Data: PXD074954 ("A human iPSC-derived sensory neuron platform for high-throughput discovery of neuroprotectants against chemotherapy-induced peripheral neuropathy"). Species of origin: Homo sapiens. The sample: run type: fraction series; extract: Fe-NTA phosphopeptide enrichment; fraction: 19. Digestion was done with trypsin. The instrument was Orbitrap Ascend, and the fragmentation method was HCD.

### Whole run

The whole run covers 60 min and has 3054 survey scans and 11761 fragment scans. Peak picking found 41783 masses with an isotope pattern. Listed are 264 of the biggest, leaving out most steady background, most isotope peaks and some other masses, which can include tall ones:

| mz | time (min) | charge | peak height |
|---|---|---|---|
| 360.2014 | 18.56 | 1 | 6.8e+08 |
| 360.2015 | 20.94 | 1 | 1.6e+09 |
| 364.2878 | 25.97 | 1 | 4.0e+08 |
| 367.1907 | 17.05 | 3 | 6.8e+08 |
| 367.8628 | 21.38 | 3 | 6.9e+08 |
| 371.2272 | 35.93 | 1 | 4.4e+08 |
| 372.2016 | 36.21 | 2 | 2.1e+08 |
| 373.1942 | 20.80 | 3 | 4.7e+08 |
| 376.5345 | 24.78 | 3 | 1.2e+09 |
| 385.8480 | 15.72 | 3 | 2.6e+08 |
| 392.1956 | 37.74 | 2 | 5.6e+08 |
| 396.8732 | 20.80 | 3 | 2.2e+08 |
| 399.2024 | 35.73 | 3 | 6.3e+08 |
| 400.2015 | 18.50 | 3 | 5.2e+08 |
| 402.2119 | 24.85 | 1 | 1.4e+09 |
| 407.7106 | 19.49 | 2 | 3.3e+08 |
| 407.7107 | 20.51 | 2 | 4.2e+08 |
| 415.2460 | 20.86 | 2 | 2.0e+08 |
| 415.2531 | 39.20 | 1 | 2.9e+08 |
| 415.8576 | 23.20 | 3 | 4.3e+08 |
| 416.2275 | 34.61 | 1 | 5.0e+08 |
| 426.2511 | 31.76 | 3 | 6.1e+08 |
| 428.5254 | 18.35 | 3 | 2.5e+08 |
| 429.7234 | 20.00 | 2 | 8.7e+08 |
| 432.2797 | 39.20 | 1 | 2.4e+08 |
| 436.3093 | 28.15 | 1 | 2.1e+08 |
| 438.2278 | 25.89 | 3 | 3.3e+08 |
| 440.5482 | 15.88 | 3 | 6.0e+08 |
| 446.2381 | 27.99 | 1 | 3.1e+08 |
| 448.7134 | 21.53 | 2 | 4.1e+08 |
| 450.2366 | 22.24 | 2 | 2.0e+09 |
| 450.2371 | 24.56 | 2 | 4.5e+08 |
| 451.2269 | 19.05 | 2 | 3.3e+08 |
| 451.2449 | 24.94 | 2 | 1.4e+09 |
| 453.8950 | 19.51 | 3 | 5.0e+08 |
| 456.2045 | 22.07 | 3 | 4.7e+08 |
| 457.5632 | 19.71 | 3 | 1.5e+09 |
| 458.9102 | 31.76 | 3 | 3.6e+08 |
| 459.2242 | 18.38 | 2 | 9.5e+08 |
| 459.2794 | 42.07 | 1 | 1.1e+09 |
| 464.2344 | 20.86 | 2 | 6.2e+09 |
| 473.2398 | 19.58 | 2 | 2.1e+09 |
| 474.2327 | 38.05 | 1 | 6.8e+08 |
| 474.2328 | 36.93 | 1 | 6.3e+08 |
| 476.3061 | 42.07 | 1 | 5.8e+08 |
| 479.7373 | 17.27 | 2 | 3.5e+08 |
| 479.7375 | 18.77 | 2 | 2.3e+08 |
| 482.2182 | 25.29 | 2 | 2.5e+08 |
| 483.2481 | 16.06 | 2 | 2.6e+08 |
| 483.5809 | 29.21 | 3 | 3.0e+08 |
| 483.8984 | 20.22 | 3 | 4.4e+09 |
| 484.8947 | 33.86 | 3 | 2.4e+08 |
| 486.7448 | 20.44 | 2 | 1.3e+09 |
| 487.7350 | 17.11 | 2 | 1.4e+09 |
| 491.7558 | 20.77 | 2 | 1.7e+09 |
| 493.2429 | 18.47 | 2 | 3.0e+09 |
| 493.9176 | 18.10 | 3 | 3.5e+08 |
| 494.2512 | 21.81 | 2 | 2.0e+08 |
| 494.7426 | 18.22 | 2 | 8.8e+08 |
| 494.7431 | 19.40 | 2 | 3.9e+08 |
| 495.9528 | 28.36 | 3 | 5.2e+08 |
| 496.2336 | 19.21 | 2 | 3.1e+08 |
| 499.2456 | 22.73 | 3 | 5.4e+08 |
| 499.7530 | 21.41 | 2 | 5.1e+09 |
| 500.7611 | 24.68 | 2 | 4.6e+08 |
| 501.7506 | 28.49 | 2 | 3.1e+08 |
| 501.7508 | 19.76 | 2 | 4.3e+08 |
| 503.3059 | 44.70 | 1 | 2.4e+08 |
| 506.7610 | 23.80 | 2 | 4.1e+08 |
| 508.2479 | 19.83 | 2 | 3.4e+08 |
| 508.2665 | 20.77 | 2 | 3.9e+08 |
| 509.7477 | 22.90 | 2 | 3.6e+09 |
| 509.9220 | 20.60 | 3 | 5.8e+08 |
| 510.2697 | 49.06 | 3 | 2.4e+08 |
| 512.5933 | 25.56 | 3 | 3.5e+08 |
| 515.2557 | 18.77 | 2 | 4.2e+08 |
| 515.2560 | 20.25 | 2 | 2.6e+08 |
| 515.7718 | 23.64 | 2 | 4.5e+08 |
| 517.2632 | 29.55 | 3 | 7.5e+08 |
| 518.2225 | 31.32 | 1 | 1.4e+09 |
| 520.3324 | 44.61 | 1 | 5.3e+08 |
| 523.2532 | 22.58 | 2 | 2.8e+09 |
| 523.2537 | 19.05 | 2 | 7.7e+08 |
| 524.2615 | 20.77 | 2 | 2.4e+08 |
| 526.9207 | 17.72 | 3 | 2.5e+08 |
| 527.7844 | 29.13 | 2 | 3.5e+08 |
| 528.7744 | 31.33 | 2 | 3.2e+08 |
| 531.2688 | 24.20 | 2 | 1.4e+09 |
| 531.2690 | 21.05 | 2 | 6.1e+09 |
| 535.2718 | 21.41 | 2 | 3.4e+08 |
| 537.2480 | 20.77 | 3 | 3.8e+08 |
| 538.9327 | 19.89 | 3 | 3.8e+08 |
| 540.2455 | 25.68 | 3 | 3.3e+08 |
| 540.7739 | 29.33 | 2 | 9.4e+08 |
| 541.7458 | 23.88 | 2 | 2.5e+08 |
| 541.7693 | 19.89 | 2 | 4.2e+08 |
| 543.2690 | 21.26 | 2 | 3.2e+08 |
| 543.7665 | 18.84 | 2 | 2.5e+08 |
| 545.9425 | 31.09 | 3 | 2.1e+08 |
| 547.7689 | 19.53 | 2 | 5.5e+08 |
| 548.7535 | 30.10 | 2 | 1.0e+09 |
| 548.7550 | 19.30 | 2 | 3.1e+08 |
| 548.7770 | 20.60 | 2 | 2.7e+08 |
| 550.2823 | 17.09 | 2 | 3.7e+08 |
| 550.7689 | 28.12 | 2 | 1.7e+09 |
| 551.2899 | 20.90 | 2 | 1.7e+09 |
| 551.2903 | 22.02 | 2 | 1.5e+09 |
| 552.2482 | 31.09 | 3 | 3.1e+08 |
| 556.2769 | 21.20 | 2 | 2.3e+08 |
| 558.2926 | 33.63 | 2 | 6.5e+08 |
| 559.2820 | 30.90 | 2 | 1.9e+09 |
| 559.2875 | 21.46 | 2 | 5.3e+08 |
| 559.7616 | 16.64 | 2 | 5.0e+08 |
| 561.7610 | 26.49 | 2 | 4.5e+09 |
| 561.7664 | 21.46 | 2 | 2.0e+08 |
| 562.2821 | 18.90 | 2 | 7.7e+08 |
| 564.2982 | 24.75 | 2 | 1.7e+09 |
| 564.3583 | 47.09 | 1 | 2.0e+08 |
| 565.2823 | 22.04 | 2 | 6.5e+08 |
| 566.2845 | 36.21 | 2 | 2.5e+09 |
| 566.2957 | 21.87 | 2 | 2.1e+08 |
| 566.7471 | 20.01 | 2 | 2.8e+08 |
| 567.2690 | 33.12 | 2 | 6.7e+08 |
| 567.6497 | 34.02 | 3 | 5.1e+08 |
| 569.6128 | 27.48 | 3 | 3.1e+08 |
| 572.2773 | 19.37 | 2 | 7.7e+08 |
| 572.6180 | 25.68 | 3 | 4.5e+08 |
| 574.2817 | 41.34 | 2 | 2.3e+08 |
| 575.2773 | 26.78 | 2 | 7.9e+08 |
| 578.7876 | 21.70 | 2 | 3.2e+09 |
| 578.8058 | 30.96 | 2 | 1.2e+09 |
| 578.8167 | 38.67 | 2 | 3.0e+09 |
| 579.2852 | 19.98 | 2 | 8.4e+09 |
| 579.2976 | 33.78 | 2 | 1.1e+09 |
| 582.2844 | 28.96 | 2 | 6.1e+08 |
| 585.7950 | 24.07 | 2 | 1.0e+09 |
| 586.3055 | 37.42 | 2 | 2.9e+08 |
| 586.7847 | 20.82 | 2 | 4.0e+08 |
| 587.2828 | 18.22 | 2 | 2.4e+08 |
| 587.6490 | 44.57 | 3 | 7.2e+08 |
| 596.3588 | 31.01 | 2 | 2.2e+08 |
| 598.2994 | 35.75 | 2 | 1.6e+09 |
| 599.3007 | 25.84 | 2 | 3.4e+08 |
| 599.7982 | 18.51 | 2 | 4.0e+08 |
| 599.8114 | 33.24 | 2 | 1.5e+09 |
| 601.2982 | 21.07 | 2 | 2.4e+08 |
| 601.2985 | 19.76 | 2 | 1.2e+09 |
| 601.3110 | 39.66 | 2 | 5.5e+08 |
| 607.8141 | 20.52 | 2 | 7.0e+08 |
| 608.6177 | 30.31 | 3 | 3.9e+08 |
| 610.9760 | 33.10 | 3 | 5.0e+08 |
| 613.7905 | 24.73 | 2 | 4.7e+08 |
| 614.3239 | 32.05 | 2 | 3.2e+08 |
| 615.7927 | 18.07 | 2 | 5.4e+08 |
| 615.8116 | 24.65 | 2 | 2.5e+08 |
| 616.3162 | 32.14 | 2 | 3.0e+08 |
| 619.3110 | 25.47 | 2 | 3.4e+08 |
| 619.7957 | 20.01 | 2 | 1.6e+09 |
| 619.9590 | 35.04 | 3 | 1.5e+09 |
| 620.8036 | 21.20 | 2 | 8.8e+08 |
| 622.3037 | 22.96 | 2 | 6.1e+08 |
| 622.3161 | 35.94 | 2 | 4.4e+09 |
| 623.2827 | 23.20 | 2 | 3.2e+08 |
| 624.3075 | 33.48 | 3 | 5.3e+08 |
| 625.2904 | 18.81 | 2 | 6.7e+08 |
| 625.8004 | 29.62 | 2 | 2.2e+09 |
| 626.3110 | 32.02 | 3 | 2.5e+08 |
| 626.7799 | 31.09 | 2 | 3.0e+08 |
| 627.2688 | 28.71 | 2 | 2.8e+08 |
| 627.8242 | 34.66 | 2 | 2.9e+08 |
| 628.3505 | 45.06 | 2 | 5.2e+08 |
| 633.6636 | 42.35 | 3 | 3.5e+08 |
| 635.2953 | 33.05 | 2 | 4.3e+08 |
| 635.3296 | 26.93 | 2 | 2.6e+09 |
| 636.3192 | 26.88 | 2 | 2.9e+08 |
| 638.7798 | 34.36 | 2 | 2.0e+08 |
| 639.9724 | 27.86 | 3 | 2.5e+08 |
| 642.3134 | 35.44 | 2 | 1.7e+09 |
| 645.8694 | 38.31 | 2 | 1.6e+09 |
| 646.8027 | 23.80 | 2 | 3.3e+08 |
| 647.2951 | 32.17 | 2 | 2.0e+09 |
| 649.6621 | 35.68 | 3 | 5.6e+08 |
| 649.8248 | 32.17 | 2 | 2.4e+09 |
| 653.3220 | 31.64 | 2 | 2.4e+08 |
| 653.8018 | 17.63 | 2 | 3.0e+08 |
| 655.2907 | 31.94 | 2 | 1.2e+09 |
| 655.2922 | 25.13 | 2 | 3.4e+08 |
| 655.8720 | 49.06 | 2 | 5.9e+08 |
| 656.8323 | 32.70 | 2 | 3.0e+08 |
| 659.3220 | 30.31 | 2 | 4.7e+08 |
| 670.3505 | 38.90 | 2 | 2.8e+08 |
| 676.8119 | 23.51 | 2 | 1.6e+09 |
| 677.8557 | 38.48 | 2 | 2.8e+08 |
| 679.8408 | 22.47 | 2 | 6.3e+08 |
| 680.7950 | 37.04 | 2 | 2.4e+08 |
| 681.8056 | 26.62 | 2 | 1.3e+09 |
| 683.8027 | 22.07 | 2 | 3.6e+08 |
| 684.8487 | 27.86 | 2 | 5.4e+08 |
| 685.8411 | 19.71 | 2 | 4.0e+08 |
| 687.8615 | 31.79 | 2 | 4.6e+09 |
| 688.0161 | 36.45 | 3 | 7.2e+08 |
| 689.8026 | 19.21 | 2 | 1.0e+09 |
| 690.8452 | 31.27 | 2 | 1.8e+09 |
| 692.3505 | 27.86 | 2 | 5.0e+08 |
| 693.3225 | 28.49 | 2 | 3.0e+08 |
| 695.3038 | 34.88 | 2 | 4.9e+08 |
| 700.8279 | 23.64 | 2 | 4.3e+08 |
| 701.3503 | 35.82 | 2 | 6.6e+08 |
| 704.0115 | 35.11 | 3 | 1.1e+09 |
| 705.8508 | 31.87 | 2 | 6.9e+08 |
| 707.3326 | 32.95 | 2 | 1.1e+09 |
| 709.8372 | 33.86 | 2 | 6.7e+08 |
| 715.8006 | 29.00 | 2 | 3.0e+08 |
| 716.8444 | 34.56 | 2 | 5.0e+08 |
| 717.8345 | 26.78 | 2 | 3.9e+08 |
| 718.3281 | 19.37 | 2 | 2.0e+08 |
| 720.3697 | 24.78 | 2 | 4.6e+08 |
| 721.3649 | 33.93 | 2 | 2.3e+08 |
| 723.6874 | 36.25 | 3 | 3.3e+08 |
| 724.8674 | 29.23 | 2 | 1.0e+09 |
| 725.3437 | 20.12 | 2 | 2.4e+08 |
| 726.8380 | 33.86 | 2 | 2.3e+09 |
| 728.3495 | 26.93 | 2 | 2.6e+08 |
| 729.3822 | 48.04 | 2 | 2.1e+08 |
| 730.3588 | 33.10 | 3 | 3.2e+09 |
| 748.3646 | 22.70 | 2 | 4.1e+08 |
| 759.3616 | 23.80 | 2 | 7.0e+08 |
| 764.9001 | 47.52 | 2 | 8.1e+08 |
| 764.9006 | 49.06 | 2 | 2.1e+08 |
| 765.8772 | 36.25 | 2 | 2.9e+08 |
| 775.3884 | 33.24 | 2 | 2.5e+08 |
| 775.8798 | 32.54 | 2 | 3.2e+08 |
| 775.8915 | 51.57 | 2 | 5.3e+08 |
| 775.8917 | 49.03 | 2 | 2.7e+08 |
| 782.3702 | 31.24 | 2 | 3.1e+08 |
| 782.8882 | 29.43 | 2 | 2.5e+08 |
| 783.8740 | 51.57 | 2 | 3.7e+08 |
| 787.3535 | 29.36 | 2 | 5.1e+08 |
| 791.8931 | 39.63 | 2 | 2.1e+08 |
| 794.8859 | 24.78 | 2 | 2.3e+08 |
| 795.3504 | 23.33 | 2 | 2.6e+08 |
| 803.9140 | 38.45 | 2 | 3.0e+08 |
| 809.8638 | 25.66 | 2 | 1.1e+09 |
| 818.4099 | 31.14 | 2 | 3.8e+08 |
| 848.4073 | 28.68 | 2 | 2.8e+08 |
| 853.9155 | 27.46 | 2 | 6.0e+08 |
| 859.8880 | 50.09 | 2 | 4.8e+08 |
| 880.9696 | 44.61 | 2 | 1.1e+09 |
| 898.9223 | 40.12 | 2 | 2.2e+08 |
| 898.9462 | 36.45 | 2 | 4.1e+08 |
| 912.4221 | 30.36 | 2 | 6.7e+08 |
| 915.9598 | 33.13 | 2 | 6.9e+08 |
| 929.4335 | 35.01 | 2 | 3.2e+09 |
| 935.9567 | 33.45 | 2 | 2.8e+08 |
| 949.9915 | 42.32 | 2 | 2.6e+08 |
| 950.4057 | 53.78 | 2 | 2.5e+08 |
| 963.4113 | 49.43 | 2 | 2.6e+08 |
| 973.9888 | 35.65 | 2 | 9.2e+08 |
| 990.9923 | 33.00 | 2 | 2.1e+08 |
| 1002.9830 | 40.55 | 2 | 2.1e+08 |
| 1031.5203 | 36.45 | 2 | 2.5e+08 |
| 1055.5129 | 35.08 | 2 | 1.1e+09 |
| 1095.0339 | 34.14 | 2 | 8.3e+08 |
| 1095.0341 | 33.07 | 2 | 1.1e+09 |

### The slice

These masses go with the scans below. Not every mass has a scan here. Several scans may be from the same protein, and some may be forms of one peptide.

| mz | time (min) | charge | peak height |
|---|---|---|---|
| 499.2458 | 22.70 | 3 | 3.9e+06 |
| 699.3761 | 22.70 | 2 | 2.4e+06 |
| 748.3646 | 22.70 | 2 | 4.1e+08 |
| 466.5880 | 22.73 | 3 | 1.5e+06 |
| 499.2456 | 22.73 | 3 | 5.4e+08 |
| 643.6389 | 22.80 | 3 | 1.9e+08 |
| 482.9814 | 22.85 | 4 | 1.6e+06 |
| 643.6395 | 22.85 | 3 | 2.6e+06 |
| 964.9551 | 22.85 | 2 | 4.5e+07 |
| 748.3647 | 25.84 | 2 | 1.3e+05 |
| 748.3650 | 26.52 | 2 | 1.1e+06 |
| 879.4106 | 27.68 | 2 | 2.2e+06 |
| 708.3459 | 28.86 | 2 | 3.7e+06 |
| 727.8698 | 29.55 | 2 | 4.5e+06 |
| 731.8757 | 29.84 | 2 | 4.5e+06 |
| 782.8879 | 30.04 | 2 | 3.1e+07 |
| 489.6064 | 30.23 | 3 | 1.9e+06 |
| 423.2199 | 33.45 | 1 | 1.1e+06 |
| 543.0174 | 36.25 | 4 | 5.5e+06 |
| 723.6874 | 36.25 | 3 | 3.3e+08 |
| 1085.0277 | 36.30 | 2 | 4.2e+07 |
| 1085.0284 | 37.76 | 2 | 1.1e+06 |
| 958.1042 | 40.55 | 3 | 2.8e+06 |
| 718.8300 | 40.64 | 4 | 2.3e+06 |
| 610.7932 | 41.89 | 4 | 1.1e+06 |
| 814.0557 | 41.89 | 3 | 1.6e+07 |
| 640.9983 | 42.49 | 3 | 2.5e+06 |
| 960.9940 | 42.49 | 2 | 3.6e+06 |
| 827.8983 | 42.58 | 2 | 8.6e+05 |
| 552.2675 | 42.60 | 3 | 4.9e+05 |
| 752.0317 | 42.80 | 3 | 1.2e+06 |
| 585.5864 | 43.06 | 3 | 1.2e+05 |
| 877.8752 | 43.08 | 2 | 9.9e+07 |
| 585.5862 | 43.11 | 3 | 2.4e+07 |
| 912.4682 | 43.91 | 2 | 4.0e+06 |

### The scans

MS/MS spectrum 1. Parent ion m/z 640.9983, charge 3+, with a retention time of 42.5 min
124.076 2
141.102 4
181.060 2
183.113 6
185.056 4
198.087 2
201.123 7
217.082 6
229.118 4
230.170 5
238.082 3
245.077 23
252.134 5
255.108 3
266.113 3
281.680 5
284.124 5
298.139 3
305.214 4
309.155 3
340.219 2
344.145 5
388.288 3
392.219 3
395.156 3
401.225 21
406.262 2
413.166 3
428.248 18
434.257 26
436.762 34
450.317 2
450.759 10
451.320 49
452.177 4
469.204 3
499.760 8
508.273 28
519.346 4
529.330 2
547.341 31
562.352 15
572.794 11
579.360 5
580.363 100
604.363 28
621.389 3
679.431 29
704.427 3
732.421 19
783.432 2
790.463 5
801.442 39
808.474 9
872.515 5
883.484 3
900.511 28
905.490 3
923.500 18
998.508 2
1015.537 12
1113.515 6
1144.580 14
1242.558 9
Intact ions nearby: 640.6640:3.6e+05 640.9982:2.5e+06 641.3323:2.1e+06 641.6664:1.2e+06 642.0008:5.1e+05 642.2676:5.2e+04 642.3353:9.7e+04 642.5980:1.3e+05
Fragment assignments: 201.123 = int. EV-CO; 217.082 = int. DE-CO; 229.118 = int. EV; 245.077 = int. DE; 281.680 = y2-H2O^2; 305.214 = intact tag; 340.219 = y3^2; 344.145 = int. VDE; 406.262 = a1; 434.257 = b1; 451.320 = y1; 519.346 = a2; 529.330 = b2-H2O; 547.341 = b2; 562.352 = y2-H2O; 580.363 = y2; 604.363 = b3; 679.431 = y3; 704.427 = a4; 732.421 = b4; 790.463 = y4-H2O; 801.442 = b5-H3PO4; 808.474 = y4; 900.511 = b6-H3PO4; 905.490 = y5-H2O; 923.500 = y5; 1015.537 = b7-H3PO4; 1113.515 = b7; 1144.580 = b8-H3PO4; 1242.558 = b8
Sequence: (+304.21)-EIGQS(+79.97)VDEVEK(+304.21) (secure)

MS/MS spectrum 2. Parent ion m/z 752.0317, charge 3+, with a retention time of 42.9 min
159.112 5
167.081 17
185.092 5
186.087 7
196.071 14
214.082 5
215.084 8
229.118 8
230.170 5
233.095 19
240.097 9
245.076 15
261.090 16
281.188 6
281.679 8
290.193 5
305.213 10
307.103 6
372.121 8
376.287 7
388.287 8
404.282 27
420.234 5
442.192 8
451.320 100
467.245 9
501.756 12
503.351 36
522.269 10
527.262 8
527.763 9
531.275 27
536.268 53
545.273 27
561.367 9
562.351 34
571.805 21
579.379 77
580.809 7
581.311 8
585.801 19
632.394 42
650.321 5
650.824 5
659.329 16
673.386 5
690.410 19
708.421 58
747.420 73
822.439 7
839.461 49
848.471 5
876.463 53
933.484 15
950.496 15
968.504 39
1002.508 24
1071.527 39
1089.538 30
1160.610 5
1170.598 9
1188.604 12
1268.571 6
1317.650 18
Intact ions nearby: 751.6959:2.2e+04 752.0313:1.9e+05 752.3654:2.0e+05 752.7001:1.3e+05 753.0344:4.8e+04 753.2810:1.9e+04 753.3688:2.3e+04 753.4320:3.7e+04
Fragment assignments: 229.118 = int. VE; 233.095 = int. EM-CO; 245.076 = int. ED; 261.090 = int. EM; 281.679 = y2-NH3^2; 290.193 = y2^2; 305.213 = intact tag; 376.287 = a1; 404.282 = b1; 420.234 = y4^2; 451.320 = y1; 503.351 = b2; 561.367 = y2-H2O; 562.351 = y2-NH3; 579.379 = y2; 632.394 = b3; 690.410 = y3-H2O; 708.421 = y3; 747.420 = b4; 822.439 = y4-NH3; 839.461 = y4; 848.471 = a5; 876.463 = b5; 933.484 = b6; 950.496 = y5-H2O; 968.504 = y5; 1002.508 = b7-H3PO4; 1089.538 = b8-H3PO4; 1188.604 = b9-H3PO4; 1268.571 = b9-H2O; 1317.650 = b10-H3PO4
Sequence: (+304.21)-VVEDEGS(+79.97)SVEMEQK(+304.21) (probable); (+304.21)-VVEDEGSS(+79.97)VEMEQK(+304.21) (outside chance)

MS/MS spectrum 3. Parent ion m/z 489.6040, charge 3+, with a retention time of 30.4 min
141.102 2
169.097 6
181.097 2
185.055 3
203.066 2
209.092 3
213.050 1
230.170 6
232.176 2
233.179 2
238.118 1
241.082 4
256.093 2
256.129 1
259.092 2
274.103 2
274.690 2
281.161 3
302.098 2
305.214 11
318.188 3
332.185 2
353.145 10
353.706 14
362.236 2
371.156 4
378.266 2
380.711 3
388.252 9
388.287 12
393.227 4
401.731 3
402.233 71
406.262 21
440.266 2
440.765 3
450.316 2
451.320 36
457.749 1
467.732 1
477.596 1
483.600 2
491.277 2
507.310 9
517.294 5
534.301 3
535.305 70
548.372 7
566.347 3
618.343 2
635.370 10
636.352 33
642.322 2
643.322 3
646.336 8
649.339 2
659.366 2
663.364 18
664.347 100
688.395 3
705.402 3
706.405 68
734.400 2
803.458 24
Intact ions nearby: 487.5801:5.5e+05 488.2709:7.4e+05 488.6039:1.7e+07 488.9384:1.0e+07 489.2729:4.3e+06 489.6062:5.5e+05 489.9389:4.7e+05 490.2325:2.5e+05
Fragment assignments: 141.102 = int. PA-CO; 169.097 = int. PA; 185.055 = int. S(-18.01)D; 238.118 = int. PAS(-18.01); 241.082 = int. EE-H2O; 256.093 = int. AS(-18.01)D; 259.092 = int. EE; 305.214 = intact tag; 318.188 = y3^2; 353.145 = int. PAS(-18.01)D; 353.706 = y4^2; 378.266 = a1; 393.227 = y5-H2O^2; 402.233 = y5^2; 406.262 = b1; 451.320 = y1; 457.749 = y6-H2O^2; 483.600 = p-H2O^3; 507.310 = a2; 517.294 = b2-H2O; 535.305 = b2; 566.347 = y2; 618.343 = y3-NH3; 635.370 = y3; 636.352 = a3; 646.336 = b3-H2O; 664.347 = b3; 688.395 = y4-H2O; 706.405 = y4; 803.458 = y5
Sequence: (+304.21)-TEEPAS(-18.01)DK(+304.21) (probable)

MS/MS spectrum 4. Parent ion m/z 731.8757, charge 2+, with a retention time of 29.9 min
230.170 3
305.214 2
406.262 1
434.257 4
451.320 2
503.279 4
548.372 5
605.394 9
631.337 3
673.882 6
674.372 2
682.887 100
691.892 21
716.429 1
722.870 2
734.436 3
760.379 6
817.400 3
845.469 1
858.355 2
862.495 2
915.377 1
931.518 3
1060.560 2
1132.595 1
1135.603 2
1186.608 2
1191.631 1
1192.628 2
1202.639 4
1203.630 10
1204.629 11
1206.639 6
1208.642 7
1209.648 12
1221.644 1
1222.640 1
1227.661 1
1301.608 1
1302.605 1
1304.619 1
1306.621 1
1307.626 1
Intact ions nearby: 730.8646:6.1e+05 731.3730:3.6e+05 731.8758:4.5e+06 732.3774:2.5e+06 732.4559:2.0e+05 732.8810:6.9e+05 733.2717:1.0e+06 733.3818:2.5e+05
Fragment assignments: 305.214 = intact tag; 406.262 = a1; 434.257 = b1; 451.320 = y1; 503.279 = b2-H3PO4; 548.372 = y2; 605.394 = y3; 631.337 = b3-H3PO4; 682.887 = p-H3PO4^2; 716.429 = y4-H2O; 722.870 = p-H2O^2; 734.436 = y4; 760.379 = b4-H3PO4; 817.400 = b5-H3PO4; 845.469 = y5-NH3; 858.355 = b4; 862.495 = y5; 915.377 = b5; 931.518 = y6-H3PO4
Sequence: (+304.21)-ES(+79.97)QEGPK(+304.21) (secure)

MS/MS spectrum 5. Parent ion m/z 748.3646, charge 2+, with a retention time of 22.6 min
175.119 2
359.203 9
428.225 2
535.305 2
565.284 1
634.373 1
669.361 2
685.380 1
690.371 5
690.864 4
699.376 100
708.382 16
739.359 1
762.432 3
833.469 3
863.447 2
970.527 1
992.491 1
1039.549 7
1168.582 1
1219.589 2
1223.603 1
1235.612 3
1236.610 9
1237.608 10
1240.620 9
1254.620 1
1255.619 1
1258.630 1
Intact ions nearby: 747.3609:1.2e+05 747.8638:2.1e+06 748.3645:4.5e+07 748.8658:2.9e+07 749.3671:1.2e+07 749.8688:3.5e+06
Fragment assignments: 175.119 = y1; 359.203 = y3; 428.225 = y4-H3PO4; 535.305 = b2; 565.284 = y5-H3PO4; 634.373 = b3; 699.376 = p-H3PO4^2; 739.359 = p-H2O^2; 762.432 = b4; 833.469 = b5; 863.447 = y8-H3PO4; 970.527 = b6; 992.491 = y9-H3PO4; 1039.549 = b7-H3PO4
Sequence: (+304.21)-TEVQAHS(+79.97)PSR (secure)

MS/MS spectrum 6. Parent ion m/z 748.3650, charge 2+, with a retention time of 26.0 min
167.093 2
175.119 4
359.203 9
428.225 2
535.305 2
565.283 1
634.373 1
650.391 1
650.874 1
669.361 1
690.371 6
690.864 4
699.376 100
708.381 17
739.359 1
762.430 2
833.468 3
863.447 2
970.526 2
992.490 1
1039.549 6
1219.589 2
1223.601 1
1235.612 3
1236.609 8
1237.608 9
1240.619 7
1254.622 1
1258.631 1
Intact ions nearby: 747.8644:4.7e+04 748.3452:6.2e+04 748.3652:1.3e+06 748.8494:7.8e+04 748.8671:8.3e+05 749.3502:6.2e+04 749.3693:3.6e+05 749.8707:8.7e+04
The same precursor as scan 5, but 3 min later. The peaks in common include that scan's b2, b3, b4, b5, b6, y1 and y3.
Fragment assignments: 175.119 = y1; 359.203 = y3; 428.225 = y4-H3PO4; 535.305 = b2; 565.283 = y5-H3PO4; 634.373 = b3; 699.376 = p-H3PO4^2; 739.359 = p-H2O^2; 762.430 = b4; 833.468 = b5; 863.447 = y8-H3PO4; 970.526 = b6; 992.490 = y9-H3PO4; 1039.549 = b7-H3PO4
Sequence: (+304.21)-TEVQAHS(+79.97)PSR (secure)

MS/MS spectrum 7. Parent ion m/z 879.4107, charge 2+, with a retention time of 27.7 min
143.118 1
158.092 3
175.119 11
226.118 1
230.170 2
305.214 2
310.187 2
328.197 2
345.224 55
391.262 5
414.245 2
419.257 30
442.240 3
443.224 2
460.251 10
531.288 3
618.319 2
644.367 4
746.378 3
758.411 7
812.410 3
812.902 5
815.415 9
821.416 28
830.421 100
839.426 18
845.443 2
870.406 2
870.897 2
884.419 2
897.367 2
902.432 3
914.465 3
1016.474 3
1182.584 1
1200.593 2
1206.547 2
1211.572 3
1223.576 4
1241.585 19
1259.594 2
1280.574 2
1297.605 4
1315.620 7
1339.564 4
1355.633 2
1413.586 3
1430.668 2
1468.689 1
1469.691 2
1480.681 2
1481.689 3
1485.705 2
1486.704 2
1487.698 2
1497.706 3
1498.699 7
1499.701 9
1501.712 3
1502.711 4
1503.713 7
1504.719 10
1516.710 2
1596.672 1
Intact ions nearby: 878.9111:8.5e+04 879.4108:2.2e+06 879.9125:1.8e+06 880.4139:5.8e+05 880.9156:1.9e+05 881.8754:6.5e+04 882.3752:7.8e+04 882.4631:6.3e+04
Fragment assignments: 158.092 = y1-NH3; 175.119 = y1; 226.118 = int. PQ; 305.214 = intact tag; 328.197 = y3-NH3; 345.224 = y3; 391.262 = a1; 419.257 = b1; 442.240 = y4-H2O; 443.224 = y4-NH3; 460.251 = y4; 531.288 = y5; 618.319 = y6; 644.367 = b3; 746.378 = y7; 758.411 = b4; 830.421 = p-H3PO4^2; 845.443 = b5; 870.406 = p-H2O^2; 870.897 = p-NH3^2; 902.432 = y9-H3PO4; 914.465 = b6-H3PO4; 1016.474 = y10-H3PO4; 1200.593 = b9-H3PO4; 1241.585 = y12-H3PO4; 1315.620 = b10-H3PO4; 1339.564 = y12; 1413.586 = b10
Sequence: (+304.21)-NPQNSS(+79.97)QSADGLR (probable)

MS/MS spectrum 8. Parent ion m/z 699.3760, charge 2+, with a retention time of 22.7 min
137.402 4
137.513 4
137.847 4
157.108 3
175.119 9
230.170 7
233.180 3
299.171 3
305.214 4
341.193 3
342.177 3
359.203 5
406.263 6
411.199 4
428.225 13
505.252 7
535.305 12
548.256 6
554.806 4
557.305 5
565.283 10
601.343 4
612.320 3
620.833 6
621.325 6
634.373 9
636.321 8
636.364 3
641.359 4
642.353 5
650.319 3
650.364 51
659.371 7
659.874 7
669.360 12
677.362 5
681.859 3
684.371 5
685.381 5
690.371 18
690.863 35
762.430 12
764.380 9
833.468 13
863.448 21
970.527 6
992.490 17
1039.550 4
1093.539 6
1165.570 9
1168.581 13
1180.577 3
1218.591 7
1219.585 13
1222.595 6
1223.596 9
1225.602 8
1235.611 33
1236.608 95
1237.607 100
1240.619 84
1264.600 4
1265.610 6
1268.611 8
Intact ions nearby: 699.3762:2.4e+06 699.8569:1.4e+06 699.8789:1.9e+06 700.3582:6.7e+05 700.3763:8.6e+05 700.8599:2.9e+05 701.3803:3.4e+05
Relative to scan 5, this peptide measures about 97.98 Da lighter. Recurring here: scan 5's b2, b3, b4, b5, b6, y1 and y3.
Fragment assignments: 157.108 = y1-H2O; 175.119 = y1; 299.171 = int. VQA; 305.214 = intact tag; 341.193 = y3-H2O; 342.177 = y3-NH3; 359.203 = y3; 406.263 = b1; 411.199 = y4-NH3; 428.225 = y4; 535.305 = b2; 548.256 = y5-NH3; 565.283 = y5; 612.320 = b9^2; 634.373 = b3; 636.321 = y6; 690.371 = p-H2O^2; 690.863 = p-NH3^2; 762.430 = b4; 764.380 = y7; 833.468 = b5; 863.448 = y8; 970.527 = b6; 992.490 = y9; 1039.550 = b7
Sequence: (+304.21)-TEVQAHS(-18.01)PSR (probable)

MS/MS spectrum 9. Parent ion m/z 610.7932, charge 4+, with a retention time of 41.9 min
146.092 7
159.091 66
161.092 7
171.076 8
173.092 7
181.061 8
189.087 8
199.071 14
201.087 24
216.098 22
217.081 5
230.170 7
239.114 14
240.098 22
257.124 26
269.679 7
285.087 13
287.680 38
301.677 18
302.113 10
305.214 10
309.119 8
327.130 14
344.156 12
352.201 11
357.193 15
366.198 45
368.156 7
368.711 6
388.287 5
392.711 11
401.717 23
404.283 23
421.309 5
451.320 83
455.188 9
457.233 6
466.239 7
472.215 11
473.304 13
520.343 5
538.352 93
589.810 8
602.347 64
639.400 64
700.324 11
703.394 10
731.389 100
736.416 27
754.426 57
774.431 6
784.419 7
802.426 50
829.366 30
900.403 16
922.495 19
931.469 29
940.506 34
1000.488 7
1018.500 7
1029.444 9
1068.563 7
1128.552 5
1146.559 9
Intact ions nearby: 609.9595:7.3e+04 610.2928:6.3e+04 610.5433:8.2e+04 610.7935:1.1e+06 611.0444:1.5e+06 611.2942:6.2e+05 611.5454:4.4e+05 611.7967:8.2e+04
Fragment assignments: 159.091 = imm. W; 161.092 = int. TS-CO; 171.076 = int. TS-H2O; 173.092 = int. EA-CO; 189.087 = int. TS; 199.071 = int. ES-H2O; 201.087 = int. EA; 216.098 = int. SQ; 217.081 = int. ES; 257.124 = int. QQ; 269.679 = y2^2; 302.113 = int. WD; 305.214 = intact tag; 344.156 = int. SQQ; 368.711 = y4-H2O^2; 404.283 = b1; 451.320 = y1; 472.215 = int. SQQQ; 473.304 = b2-H3PO4; 520.343 = y2-H2O; 538.352 = y2; 589.810 = y7-H2O^2; 602.347 = b3-H3PO4; 639.400 = y3; 700.324 = b3; 731.389 = b4-H3PO4; 736.416 = y4-H2O; 754.426 = y4; 802.426 = b5-H3PO4; 829.366 = b4; 900.403 = b5; 922.495 = y5-H2O; 931.469 = b6-H3PO4; 940.506 = y5; 1018.500 = b7-H3PO4; 1029.444 = b6; 1068.563 = y6; 1146.559 = b8-H3PO4
Sequence: (+304.21)-VS(+79.97)EEAESQQQWDTSK(+304.21) (secure)

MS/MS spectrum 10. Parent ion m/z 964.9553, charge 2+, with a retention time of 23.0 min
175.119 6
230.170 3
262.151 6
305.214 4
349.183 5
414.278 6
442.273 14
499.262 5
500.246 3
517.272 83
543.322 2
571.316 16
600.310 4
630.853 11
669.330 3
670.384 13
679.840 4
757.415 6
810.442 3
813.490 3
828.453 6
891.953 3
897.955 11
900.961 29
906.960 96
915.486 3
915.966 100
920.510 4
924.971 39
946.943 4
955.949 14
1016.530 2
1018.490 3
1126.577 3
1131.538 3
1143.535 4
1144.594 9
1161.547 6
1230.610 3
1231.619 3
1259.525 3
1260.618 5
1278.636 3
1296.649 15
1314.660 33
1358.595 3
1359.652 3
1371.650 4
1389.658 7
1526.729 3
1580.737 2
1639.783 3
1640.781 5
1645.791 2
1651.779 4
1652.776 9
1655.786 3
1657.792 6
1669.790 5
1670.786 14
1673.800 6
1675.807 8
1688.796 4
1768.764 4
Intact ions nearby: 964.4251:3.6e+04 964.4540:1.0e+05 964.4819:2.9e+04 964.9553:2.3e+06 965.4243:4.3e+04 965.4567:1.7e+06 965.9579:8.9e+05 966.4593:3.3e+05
Fragment assignments: 175.119 = y1; 262.151 = y2; 305.214 = intact tag; 349.183 = y3; 414.278 = a1; 442.273 = b1; 499.262 = y5-H2O; 500.246 = y5-NH3; 517.272 = y5; 543.322 = a2; 571.316 = b2; 600.310 = y6-H3PO4; 670.384 = b3; 757.415 = b4; 810.442 = b5-H2O; 828.453 = b5; 915.486 = b6; 915.966 = p-H3PO4^2; 955.949 = p-H2O^2; 1016.530 = b7; 1126.577 = b8-H2O; 1144.594 = b8; 1161.547 = y12-H3PO4; 1231.619 = b9; 1259.525 = y12; 1260.618 = y13-H3PO4; 1314.660 = b10-H3PO4; 1358.595 = y13; 1389.658 = y14-H3PO4; 1580.737 = b12
Sequence: (+304.21)-HEVSASTQST(+79.97)PASSR (secure)

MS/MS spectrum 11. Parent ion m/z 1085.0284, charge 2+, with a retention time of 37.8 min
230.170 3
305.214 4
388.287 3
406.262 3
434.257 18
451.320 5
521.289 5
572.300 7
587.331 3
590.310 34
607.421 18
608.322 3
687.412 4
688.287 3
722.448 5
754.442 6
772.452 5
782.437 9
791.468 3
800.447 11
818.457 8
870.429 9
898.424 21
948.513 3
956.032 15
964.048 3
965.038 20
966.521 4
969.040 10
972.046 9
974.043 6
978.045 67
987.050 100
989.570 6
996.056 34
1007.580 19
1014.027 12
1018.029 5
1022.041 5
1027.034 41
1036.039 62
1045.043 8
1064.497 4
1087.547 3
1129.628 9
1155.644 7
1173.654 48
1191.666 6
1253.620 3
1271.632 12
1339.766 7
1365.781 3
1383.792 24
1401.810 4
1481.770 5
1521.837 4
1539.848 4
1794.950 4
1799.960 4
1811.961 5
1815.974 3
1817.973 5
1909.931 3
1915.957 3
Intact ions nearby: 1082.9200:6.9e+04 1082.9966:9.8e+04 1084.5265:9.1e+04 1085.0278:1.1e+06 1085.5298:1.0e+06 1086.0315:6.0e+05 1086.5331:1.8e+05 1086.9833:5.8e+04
Fragment assignments: 305.214 = intact tag; 406.262 = a1; 434.257 = b1; 451.320 = y1; 521.289 = b2; 587.331 = y8-H3PO4^2; 590.310 = b3-H3PO4; 607.421 = y2; 688.287 = b3; 722.448 = y3; 791.468 = y4-H2O; 800.447 = b5-H3PO4; 870.429 = a5; 898.424 = b5; 989.570 = y6-H2O; 1007.580 = y6; 1036.039 = p-H3PO4^2; 1064.497 = b7-H3PO4; 1173.654 = y8-H3PO4; 1253.620 = y8-H2O; 1271.632 = y8; 1383.792 = y10-H3PO4; 1481.770 = y10
Sequence: (+304.21)-ESS(+79.97)PIPS(+79.97)PTSDRK(+304.21) (uncertain); (+304.21)-ESS(+79.97)PIPSPTS(+79.97)DRK(+304.21) (outside chance)

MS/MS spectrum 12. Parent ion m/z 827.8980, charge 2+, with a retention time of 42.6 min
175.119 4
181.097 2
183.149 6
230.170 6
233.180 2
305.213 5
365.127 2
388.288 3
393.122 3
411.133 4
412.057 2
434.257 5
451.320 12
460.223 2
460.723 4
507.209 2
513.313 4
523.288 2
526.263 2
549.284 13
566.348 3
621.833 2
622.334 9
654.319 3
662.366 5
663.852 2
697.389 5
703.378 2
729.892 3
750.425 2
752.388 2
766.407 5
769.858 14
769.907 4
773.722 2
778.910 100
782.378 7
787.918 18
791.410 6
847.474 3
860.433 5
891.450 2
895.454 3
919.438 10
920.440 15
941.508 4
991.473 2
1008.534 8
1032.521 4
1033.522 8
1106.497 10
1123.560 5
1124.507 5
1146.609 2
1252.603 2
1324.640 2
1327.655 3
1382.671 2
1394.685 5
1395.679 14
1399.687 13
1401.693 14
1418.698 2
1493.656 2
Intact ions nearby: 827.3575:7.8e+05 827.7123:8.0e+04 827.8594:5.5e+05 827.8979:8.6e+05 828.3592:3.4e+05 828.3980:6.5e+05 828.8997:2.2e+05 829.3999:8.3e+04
Fragment assignments: 305.213 = intact tag; 434.257 = b1; 451.320 = y1; 549.284 = b2; 566.348 = y2; 662.366 = b3; 697.389 = y3; 766.407 = y4-H3PO4; 778.910 = p-H3PO4^2; 791.410 = b4; 860.433 = b5-H3PO4; 895.454 = y5-H3PO4; 991.473 = b6-H3PO4; 1008.534 = y6-H3PO4; 1123.560 = y7-H3PO4
Sequence: (+304.21)-EDLES(+79.97)MDK(+304.21) (secure)

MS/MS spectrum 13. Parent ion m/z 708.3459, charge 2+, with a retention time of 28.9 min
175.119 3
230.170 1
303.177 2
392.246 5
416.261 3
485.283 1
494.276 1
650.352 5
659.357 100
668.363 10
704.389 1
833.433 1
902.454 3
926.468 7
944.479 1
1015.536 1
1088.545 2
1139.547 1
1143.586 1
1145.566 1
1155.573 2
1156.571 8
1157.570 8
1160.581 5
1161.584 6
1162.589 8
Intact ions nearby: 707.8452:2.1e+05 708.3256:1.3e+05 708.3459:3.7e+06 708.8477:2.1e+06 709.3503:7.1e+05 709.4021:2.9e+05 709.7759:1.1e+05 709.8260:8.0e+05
Fragment assignments: 175.119 = y1; 303.177 = y3; 392.246 = b1; 416.261 = y4; 485.283 = y5-H3PO4; 659.357 = p-H3PO4^2; 704.389 = b4; 833.433 = b5; 902.454 = b6-H3PO4; 926.468 = y9-H3PO4; 1015.536 = b7-H3PO4; 1143.586 = b9-H3PO4
Sequence: (+304.21)-SPSQES(+79.97)IGAR (secure)

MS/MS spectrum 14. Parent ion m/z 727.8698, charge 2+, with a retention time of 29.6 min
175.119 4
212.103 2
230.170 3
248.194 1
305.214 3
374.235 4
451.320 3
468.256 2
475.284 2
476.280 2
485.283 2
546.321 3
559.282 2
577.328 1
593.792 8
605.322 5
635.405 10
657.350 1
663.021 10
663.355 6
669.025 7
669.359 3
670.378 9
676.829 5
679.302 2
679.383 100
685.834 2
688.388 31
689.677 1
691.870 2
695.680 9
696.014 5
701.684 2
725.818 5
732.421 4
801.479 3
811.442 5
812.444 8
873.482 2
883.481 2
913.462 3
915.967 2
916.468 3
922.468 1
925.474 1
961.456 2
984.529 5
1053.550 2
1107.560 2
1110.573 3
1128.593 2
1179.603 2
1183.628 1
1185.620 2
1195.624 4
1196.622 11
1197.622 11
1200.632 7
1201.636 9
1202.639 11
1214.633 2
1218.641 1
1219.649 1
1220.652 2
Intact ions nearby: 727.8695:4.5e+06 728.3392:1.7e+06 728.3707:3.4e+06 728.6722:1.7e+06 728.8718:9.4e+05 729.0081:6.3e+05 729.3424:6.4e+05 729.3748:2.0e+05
Fragment assignments: 175.119 = y1; 305.214 = intact tag; 468.256 = y4-NH3; 475.284 = b2-H3PO4; 485.283 = y4; 546.321 = b3-H3PO4; 811.442 = y8
Sequence: (+304.21)-S(+79.97)TAPAASPNVR (favoured); (+304.21)-ST(+79.97)APAASPNVR (outside chance); (+304.21)-STAPAAS(+79.97)PNVR (outside chance)

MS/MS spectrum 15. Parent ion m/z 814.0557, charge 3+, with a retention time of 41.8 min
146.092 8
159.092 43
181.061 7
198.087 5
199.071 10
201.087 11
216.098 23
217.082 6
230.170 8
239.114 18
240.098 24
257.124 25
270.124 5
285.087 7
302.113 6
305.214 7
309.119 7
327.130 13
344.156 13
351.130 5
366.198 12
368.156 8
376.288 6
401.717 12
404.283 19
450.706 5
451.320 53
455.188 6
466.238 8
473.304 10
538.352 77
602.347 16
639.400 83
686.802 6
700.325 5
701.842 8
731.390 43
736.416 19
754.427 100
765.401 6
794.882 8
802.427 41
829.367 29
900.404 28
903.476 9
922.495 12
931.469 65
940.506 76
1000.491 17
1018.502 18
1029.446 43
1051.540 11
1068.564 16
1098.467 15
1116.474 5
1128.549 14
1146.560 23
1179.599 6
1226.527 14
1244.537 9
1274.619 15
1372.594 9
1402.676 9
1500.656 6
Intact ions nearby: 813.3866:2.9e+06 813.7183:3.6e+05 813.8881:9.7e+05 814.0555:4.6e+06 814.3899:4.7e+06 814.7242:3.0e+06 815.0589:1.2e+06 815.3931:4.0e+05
The same neutral mass as scan 9, at another charge and at about the same time. Shared peaks include that scan's b5, b6, y1, y2, y3, y4, y5 and y6.
Fragment assignments: 159.092 = imm. W; 198.087 = int. SQ-H2O; 199.071 = int. ES-H2O; 201.087 = int. EA; 216.098 = int. SQ; 217.082 = int. ES; 257.124 = int. QQ; 302.113 = int. WD; 305.214 = intact tag; 344.156 = int. SQQ; 376.288 = a1; 404.283 = b1; 451.320 = y1; 473.304 = b2-H3PO4; 538.352 = y2; 602.347 = b3-H3PO4; 639.400 = y3; 700.325 = b3; 731.390 = b4-H3PO4; 736.416 = y4-H2O; 754.427 = y4; 802.427 = b5-H3PO4; 829.367 = b4; 900.404 = b5; 922.495 = y5-H2O; 931.469 = b6-H3PO4; 940.506 = y5; 1018.502 = b7-H3PO4; 1029.446 = b6; 1051.540 = y6-NH3; 1068.564 = y6; 1098.467 = b7-H2O; 1116.474 = b7; 1146.560 = b8-H3PO4; 1179.599 = y7-NH3; 1226.527 = b8-H2O; 1244.537 = b8; 1274.619 = b9-H3PO4; 1372.594 = b9; 1402.676 = b10-H3PO4; 1500.656 = b10
Sequence: (+304.21)-VS(+79.97)EEAESQQQWDTSK(+304.21) (secure)

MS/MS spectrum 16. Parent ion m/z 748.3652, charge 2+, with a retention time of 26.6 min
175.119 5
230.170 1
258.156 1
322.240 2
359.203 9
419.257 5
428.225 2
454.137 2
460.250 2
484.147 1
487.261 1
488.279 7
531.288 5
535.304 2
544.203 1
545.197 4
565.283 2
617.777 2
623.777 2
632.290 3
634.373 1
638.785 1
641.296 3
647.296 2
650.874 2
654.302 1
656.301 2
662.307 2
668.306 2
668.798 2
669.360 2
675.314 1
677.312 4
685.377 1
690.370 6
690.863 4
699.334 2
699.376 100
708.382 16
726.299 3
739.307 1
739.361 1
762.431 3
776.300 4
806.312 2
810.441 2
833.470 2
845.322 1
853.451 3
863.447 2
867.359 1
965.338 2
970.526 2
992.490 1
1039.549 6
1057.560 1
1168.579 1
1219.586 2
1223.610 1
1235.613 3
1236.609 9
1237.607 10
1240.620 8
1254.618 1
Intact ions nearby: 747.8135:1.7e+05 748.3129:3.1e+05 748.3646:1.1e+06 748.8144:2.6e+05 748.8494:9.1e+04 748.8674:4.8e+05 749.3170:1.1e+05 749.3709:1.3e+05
The same precursor as scan 6. The peaks in common include that scan's b2, b3, b4, b5, b6, y1 and y3.
Fragment assignments: 175.119 = y1; 359.203 = y3; 428.225 = y4-H3PO4; 535.304 = b2; 565.283 = y5-H3PO4; 634.373 = b3; 699.376 = p-H3PO4^2; 739.361 = p-H2O^2; 762.431 = b4; 833.470 = b5; 845.322 = y7-NH3; 863.447 = y8-H3PO4; 970.526 = b6; 992.490 = y9-H3PO4; 1039.549 = b7-H3PO4
Sequence: (+304.21)-TEVQAHS(+79.97)PSR (probable)

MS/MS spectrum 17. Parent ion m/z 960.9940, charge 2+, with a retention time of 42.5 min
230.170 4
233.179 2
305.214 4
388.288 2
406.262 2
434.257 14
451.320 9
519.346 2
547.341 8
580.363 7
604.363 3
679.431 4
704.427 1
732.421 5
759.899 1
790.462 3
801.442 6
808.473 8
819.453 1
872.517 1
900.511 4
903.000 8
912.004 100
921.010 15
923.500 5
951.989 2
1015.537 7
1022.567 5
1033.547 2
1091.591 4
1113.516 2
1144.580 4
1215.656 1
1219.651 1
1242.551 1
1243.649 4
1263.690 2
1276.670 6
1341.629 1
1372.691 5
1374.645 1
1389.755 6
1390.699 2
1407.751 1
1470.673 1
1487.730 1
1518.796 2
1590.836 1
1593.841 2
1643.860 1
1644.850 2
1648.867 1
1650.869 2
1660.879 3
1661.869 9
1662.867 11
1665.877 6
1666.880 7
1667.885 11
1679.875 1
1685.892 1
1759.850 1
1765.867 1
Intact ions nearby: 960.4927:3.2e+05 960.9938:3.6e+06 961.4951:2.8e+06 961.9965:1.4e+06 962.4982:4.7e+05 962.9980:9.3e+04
Same neutral mass as scan 1, in a different charge state and at about the same time. The peaks in common include that scan's b4, b7, b8, y1, y2, y3, y4 and y5.
Fragment assignments: 305.214 = intact tag; 406.262 = a1; 434.257 = b1; 451.320 = y1; 519.346 = a2; 547.341 = b2; 580.363 = y2; 604.363 = b3; 679.431 = y3; 704.427 = a4; 732.421 = b4; 790.462 = y4-H2O; 801.442 = b5-H3PO4; 808.473 = y4; 900.511 = b6-H3PO4; 912.004 = p-H3PO4^2; 923.500 = y5; 951.989 = p-H2O^2; 1015.537 = b7-H3PO4; 1022.567 = y6; 1091.591 = y7-H3PO4; 1113.516 = b7; 1144.580 = b8-H3PO4; 1219.651 = y8-H3PO4; 1242.551 = b8; 1243.649 = b9-H3PO4; 1276.670 = y9-H3PO4; 1341.629 = b9; 1372.691 = b10-H3PO4; 1374.645 = y9; 1389.755 = y10-H3PO4; 1470.673 = b10; 1487.730 = y10
Sequence: (+304.21)-EIGQS(+79.97)VDEVEK(+304.21) (secure)

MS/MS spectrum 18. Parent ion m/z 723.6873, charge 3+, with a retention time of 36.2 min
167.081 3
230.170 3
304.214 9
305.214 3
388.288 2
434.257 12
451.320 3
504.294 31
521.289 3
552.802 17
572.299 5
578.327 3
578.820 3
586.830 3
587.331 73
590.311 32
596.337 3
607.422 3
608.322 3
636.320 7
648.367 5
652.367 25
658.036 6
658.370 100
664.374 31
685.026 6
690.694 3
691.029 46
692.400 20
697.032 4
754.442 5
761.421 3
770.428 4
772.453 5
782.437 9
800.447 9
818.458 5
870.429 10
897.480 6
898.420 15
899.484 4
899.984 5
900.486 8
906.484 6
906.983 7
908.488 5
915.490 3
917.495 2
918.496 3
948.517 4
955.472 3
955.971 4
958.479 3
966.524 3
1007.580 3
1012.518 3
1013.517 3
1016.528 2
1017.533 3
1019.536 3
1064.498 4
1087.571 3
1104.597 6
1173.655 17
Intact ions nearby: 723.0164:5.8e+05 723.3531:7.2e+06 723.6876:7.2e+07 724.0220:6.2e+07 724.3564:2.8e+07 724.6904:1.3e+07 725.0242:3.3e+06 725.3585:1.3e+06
Fragment assignments: 304.214 = y2^2; 305.214 = intact tag; 434.257 = b1; 451.320 = y1; 504.294 = y6^2; 521.289 = b2; 587.331 = y8-H3PO4^2; 590.311 = b3-H3PO4; 607.422 = y2; 636.320 = y8^2; 691.029 = p-H3PO4^3; 692.400 = y10-H3PO4^2; 800.447 = b5-H3PO4; 870.429 = a5; 898.420 = b5; 1007.580 = y6; 1064.498 = b7-H3PO4; 1173.655 = y8-H3PO4
Sequence: (+304.21)-ESS(+79.97)PIPS(+79.97)PTSDRK(+304.21) (secure)

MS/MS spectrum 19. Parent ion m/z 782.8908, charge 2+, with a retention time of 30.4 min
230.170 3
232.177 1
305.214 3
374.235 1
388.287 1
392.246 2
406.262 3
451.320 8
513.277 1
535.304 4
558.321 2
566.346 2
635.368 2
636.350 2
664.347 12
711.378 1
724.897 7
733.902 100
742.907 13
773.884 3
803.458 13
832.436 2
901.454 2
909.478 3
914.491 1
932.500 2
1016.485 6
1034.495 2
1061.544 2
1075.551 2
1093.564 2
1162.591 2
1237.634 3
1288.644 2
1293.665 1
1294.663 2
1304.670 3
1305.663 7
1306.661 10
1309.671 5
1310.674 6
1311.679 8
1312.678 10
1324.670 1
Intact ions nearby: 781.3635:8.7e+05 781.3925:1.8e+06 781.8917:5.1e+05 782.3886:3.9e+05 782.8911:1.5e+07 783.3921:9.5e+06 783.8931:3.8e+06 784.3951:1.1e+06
Against scan 3, the neutral mass is about 97.98 Da heavier. Shared peaks include scan 3's b1, b2, b3, y1 and y2.
Fragment assignments: 305.214 = intact tag; 406.262 = b1; 451.320 = y1; 535.304 = b2; 566.346 = y2; 635.368 = y3-H3PO4; 636.350 = a3; 664.347 = b3; 733.902 = p-H3PO4^2; 773.884 = p-H2O^2; 803.458 = y5-H3PO4; 832.436 = b5; 901.454 = b6-H3PO4; 932.500 = y6-H3PO4; 1016.485 = b7-H3PO4; 1061.544 = y7-H3PO4
Sequence: (+304.21)-TEEPAS(+79.97)DK(+304.21) (secure)

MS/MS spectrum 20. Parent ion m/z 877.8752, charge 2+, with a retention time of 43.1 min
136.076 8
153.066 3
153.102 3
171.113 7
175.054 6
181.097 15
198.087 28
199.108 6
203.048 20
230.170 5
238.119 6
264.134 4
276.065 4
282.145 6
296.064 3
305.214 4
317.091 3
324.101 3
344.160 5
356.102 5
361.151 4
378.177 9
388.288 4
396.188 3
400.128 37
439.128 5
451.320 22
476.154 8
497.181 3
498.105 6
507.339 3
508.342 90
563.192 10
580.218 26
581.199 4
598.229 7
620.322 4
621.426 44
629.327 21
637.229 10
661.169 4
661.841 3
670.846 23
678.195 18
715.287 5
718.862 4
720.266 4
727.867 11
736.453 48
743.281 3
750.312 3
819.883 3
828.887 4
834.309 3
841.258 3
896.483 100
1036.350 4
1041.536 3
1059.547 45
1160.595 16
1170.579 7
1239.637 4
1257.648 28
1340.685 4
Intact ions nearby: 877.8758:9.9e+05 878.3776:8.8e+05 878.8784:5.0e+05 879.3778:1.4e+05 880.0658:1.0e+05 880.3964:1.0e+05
Fragment assignments: 136.076 = imm. Y; 171.113 = int. LG; 175.054 = a1; 181.097 = int. PT-H2O; 199.108 = int. PT; 203.048 = b1; 276.065 = int. C(+57.02)D; 296.064 = int. NT(+79.97); 305.214 = intact tag; 317.091 = b2; 324.101 = int. YC(+57.02); 400.128 = b3-H3PO4; 439.128 = int. YC(+57.02)D; 451.320 = y1; 497.181 = b4-H3PO4; 498.105 = b3; 508.342 = y2; 598.229 = b5-H3PO4; 620.322 = y8-H2O^2; 621.426 = y3; 629.327 = y8^2; 637.229 = int. PTYC(+57.02)D; 670.846 = y9-H3PO4^2; 678.195 = b5-H2O; 727.867 = y10-H3PO4^2; 736.453 = y4; 750.312 = int. PTYC(+57.02)DL; 828.887 = p-H3PO4^2; 841.258 = b6-H2O; 896.483 = y5; 1036.350 = b8-H3PO4; 1041.536 = y6-H2O; 1059.547 = y6; 1160.595 = y7; 1239.637 = y8-H2O; 1257.648 = y8; 1340.685 = y9-H3PO4
Sequence: (+42.01)-C(+57.02)NT(+79.97)PTYC(+57.02)DLGK(+304.21) (secure)

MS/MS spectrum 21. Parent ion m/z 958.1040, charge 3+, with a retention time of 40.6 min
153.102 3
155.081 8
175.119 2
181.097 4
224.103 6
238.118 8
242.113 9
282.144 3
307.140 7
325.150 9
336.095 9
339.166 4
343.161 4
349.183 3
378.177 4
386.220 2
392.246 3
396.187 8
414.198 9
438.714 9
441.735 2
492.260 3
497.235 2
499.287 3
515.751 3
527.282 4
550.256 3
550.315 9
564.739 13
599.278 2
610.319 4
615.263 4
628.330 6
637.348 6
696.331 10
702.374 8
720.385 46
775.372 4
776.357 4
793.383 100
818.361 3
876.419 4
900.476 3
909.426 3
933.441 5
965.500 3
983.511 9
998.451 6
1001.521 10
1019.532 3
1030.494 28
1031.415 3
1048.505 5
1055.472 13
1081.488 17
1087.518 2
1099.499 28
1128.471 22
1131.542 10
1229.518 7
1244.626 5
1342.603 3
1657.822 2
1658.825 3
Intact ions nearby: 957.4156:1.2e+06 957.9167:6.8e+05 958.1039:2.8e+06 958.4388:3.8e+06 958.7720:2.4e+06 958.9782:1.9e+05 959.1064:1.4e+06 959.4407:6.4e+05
Fragment assignments: 155.081 = int. PG; 175.119 = y1; 224.103 = int. PGS-H2O; 242.113 = int. PGS; 282.144 = int. PPS; 336.095 = int. PGT(+79.97); 343.161 = int. TPGS; 349.183 = y3; 392.246 = b1; 414.198 = int. PGSTA; 438.714 = y8-H3PO4^2; 515.751 = y10-H3PO4^2; 527.282 = int. PGSTAI; 550.315 = b3; 564.739 = y10^2; 599.278 = y5; 615.263 = y11^2; 637.348 = b4; 696.331 = y6; 720.385 = b5-H3PO4; 775.372 = y7-H2O; 776.357 = y7-NH3; 793.383 = y7; 818.361 = b5; 876.419 = y8-H3PO4; 933.441 = y9-H3PO4; 998.451 = b7-H2O; 1019.532 = b8-H3PO4; 1030.494 = y10-H3PO4; 1031.415 = y9; 1099.499 = b8-H2O; 1128.471 = y10; 1131.542 = y11-H3PO4; 1229.518 = y11; 1244.626 = y12-H3PO4; 1342.603 = y12; 1657.822 = y17-H3PO4; 1658.825 = y17-H3PO4 13C
Sequence: (+304.21)-SGTST(+79.97)PTTPGSTAITPGT(+79.97)PPSYSSR (probable)

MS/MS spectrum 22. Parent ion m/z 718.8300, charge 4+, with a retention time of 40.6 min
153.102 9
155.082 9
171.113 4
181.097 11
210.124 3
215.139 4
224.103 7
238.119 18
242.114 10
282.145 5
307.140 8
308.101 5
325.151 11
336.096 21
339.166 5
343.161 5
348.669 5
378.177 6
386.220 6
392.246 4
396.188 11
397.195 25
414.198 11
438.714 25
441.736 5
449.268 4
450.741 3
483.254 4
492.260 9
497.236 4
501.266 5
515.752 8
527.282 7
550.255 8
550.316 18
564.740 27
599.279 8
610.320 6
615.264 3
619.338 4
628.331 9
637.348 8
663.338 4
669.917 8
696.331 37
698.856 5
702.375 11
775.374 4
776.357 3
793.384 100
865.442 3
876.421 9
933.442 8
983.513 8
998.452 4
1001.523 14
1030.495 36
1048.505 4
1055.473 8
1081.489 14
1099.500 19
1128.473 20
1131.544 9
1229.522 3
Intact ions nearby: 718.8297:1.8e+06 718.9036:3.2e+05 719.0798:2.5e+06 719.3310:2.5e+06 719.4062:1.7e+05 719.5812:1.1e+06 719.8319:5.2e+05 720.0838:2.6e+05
The same neutral mass as scan 21, at another charge and at about the same time. The peaks in common include scan 21's b4, y5, y6, y7, y10, y10^2, y11 and y11^2.
Fragment assignments: 155.082 = int. PG; 215.139 = int. IT; 224.103 = int. PGS-H2O; 242.114 = int. PGS; 282.145 = int. PPS; 336.096 = int. PGT(+79.97); 343.161 = int. TPGS; 348.669 = y6^2; 392.246 = b1; 397.195 = y7^2; 414.198 = int. PGSTA; 438.714 = y8-H3PO4^2; 449.268 = b2; 515.752 = y10-H3PO4^2; 527.282 = int. PGSTAI; 550.316 = b3; 564.740 = y10^2; 599.279 = y5; 615.264 = y11^2; 619.338 = b4-H2O; 637.348 = b4; 696.331 = y6; 775.374 = y7-H2O; 776.357 = y7-NH3; 793.384 = y7; 876.421 = y8-H3PO4; 933.442 = y9-H3PO4; 998.452 = b7-H2O; 1030.495 = y10-H3PO4; 1099.500 = b8-H2O; 1128.473 = y10; 1131.544 = y11-H3PO4; 1229.522 = y11
Sequence: (+304.21)-SGTST(+79.97)PTTPGSTAITPGT(+79.97)PPSYSSR (probable)

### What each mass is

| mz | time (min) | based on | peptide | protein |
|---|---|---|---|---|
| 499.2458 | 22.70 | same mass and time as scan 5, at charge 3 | (+304.21)-TEVQAHS(+79.97)PSR | MAP2 |
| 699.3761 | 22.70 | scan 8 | (+304.21)-TEVQAHS(-18.01)PSR | MAP2 |
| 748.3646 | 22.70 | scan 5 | (+304.21)-TEVQAHS(+79.97)PSR | MAP2 |
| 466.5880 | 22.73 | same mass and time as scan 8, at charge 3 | (+304.21)-TEVQAHS(-18.01)PSR | MAP2 |
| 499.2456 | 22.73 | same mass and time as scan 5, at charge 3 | (+304.21)-TEVQAHS(+79.97)PSR | MAP2 |
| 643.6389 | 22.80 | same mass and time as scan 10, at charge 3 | (+304.21)-HEVSASTQST(+79.97)PASSR | SPTBN1 |
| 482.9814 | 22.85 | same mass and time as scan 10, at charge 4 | (+304.21)-HEVSASTQST(+79.97)PASSR | SPTBN1 |
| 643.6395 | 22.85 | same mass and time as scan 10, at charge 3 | (+304.21)-HEVSASTQST(+79.97)PASSR | SPTBN1 |
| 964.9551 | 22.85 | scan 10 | (+304.21)-HEVSASTQST(+79.97)PASSR | SPTBN1 |
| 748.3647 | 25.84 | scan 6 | (+304.21)-TEVQAHS(+79.97)PSR | MAP2 |
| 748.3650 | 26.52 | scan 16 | (+304.21)-TEVQAHS(+79.97)PSR | MAP2 |
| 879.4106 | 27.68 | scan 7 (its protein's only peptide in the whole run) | (+304.21)-NPQNSS(+79.97)QSADGLR | U2AF1 (rests on one peptide) |
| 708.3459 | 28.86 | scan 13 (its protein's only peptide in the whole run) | (+304.21)-SPSQES(+79.97)IGAR | CASKIN2 (rests on one peptide) |
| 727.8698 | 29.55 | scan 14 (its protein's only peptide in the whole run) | (+304.21)-S(+79.97)TAPAASPNVR (site uncertain) | PC (rests on one peptide) |
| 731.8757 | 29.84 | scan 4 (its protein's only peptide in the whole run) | (+304.21)-ES(+79.97)QEGPK(+304.21) | GPATCH8 (rests on one peptide) |
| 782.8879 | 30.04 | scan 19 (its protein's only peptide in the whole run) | (+304.21)-TEEPAS(+79.97)DK(+304.21) | TMEM63A (rests on one peptide) |
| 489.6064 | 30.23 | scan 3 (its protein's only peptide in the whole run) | (+304.21)-TEEPAS(-18.01)DK(+304.21) | TMEM63A (rests on one peptide) |
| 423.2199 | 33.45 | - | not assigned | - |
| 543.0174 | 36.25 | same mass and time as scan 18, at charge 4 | (+304.21)-ESS(+79.97)PIPS(+79.97)PTSDRK(+304.21) | SPTBN1 |
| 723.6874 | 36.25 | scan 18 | (+304.21)-ESS(+79.97)PIPS(+79.97)PTSDRK(+304.21) | SPTBN1 |
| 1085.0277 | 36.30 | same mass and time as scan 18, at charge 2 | (+304.21)-ESS(+79.97)PIPS(+79.97)PTSDRK(+304.21) | SPTBN1 |
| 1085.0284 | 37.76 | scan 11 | (+304.21)-ESS(+79.97)PIPS(+79.97)PTSDRK(+304.21) (site uncertain) | SPTBN1 |
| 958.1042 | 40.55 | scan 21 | (+304.21)-SGTST(+79.97)PTTPGSTAITPGT(+79.97)PPSYSSR | MAP2 |
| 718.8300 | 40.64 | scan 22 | (+304.21)-SGTST(+79.97)PTTPGSTAITPGT(+79.97)PPSYSSR | MAP2 |
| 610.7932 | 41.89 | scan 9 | (+304.21)-VS(+79.97)EEAESQQQWDTSK(+304.21) | SPTBN1 |
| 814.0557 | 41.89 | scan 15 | (+304.21)-VS(+79.97)EEAESQQQWDTSK(+304.21) | SPTBN1 |
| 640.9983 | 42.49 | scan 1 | (+304.21)-EIGQS(+79.97)VDEVEK(+304.21) | SPTBN1 |
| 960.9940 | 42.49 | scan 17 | (+304.21)-EIGQS(+79.97)VDEVEK(+304.21) | SPTBN1 |
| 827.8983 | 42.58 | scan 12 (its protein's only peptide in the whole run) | (+304.21)-EDLES(+79.97)MDK(+304.21) | CTDP1 (rests on one peptide) |
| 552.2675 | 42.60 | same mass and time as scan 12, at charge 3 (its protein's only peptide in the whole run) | (+304.21)-EDLES(+79.97)MDK(+304.21) | CTDP1 (rests on one peptide) |
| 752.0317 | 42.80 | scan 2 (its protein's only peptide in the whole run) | (+304.21)-VVEDEGS(+79.97)SVEMEQK(+304.21) (site uncertain) | CCDC82 (rests on one peptide) |
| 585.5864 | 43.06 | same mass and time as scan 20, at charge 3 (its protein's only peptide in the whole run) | (+42.01)-C(+57.02)NT(+79.97)PTYC(+57.02)DLGK(+304.21) | VDAC3 (rests on one peptide) |
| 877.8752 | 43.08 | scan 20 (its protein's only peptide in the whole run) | (+42.01)-C(+57.02)NT(+79.97)PTYC(+57.02)DLGK(+304.21) | VDAC3 (rests on one peptide) |
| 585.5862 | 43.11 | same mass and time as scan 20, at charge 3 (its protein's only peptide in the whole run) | (+42.01)-C(+57.02)NT(+79.97)PTYC(+57.02)DLGK(+304.21) | VDAC3 (rests on one peptide) |
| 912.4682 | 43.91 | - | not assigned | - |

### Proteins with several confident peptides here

- Scans 1, 9, 10, 11, 15, 17 and 18: 4 peptides of Spectrin beta chain, non-erythrocytic 1 (SPTBN1, Q01082). These scans cover residues 2044-2054, 2109-2123, 2163-2175 and 2311-2325 of its 2364 residues.
- Scans 5, 6, 8, 16, 21 and 22: 2 peptides of Microtubule-associated protein 2 (MAP2, P11137). These scans cover residues 1474-1483 and 1588-1612 of its 1827 residues.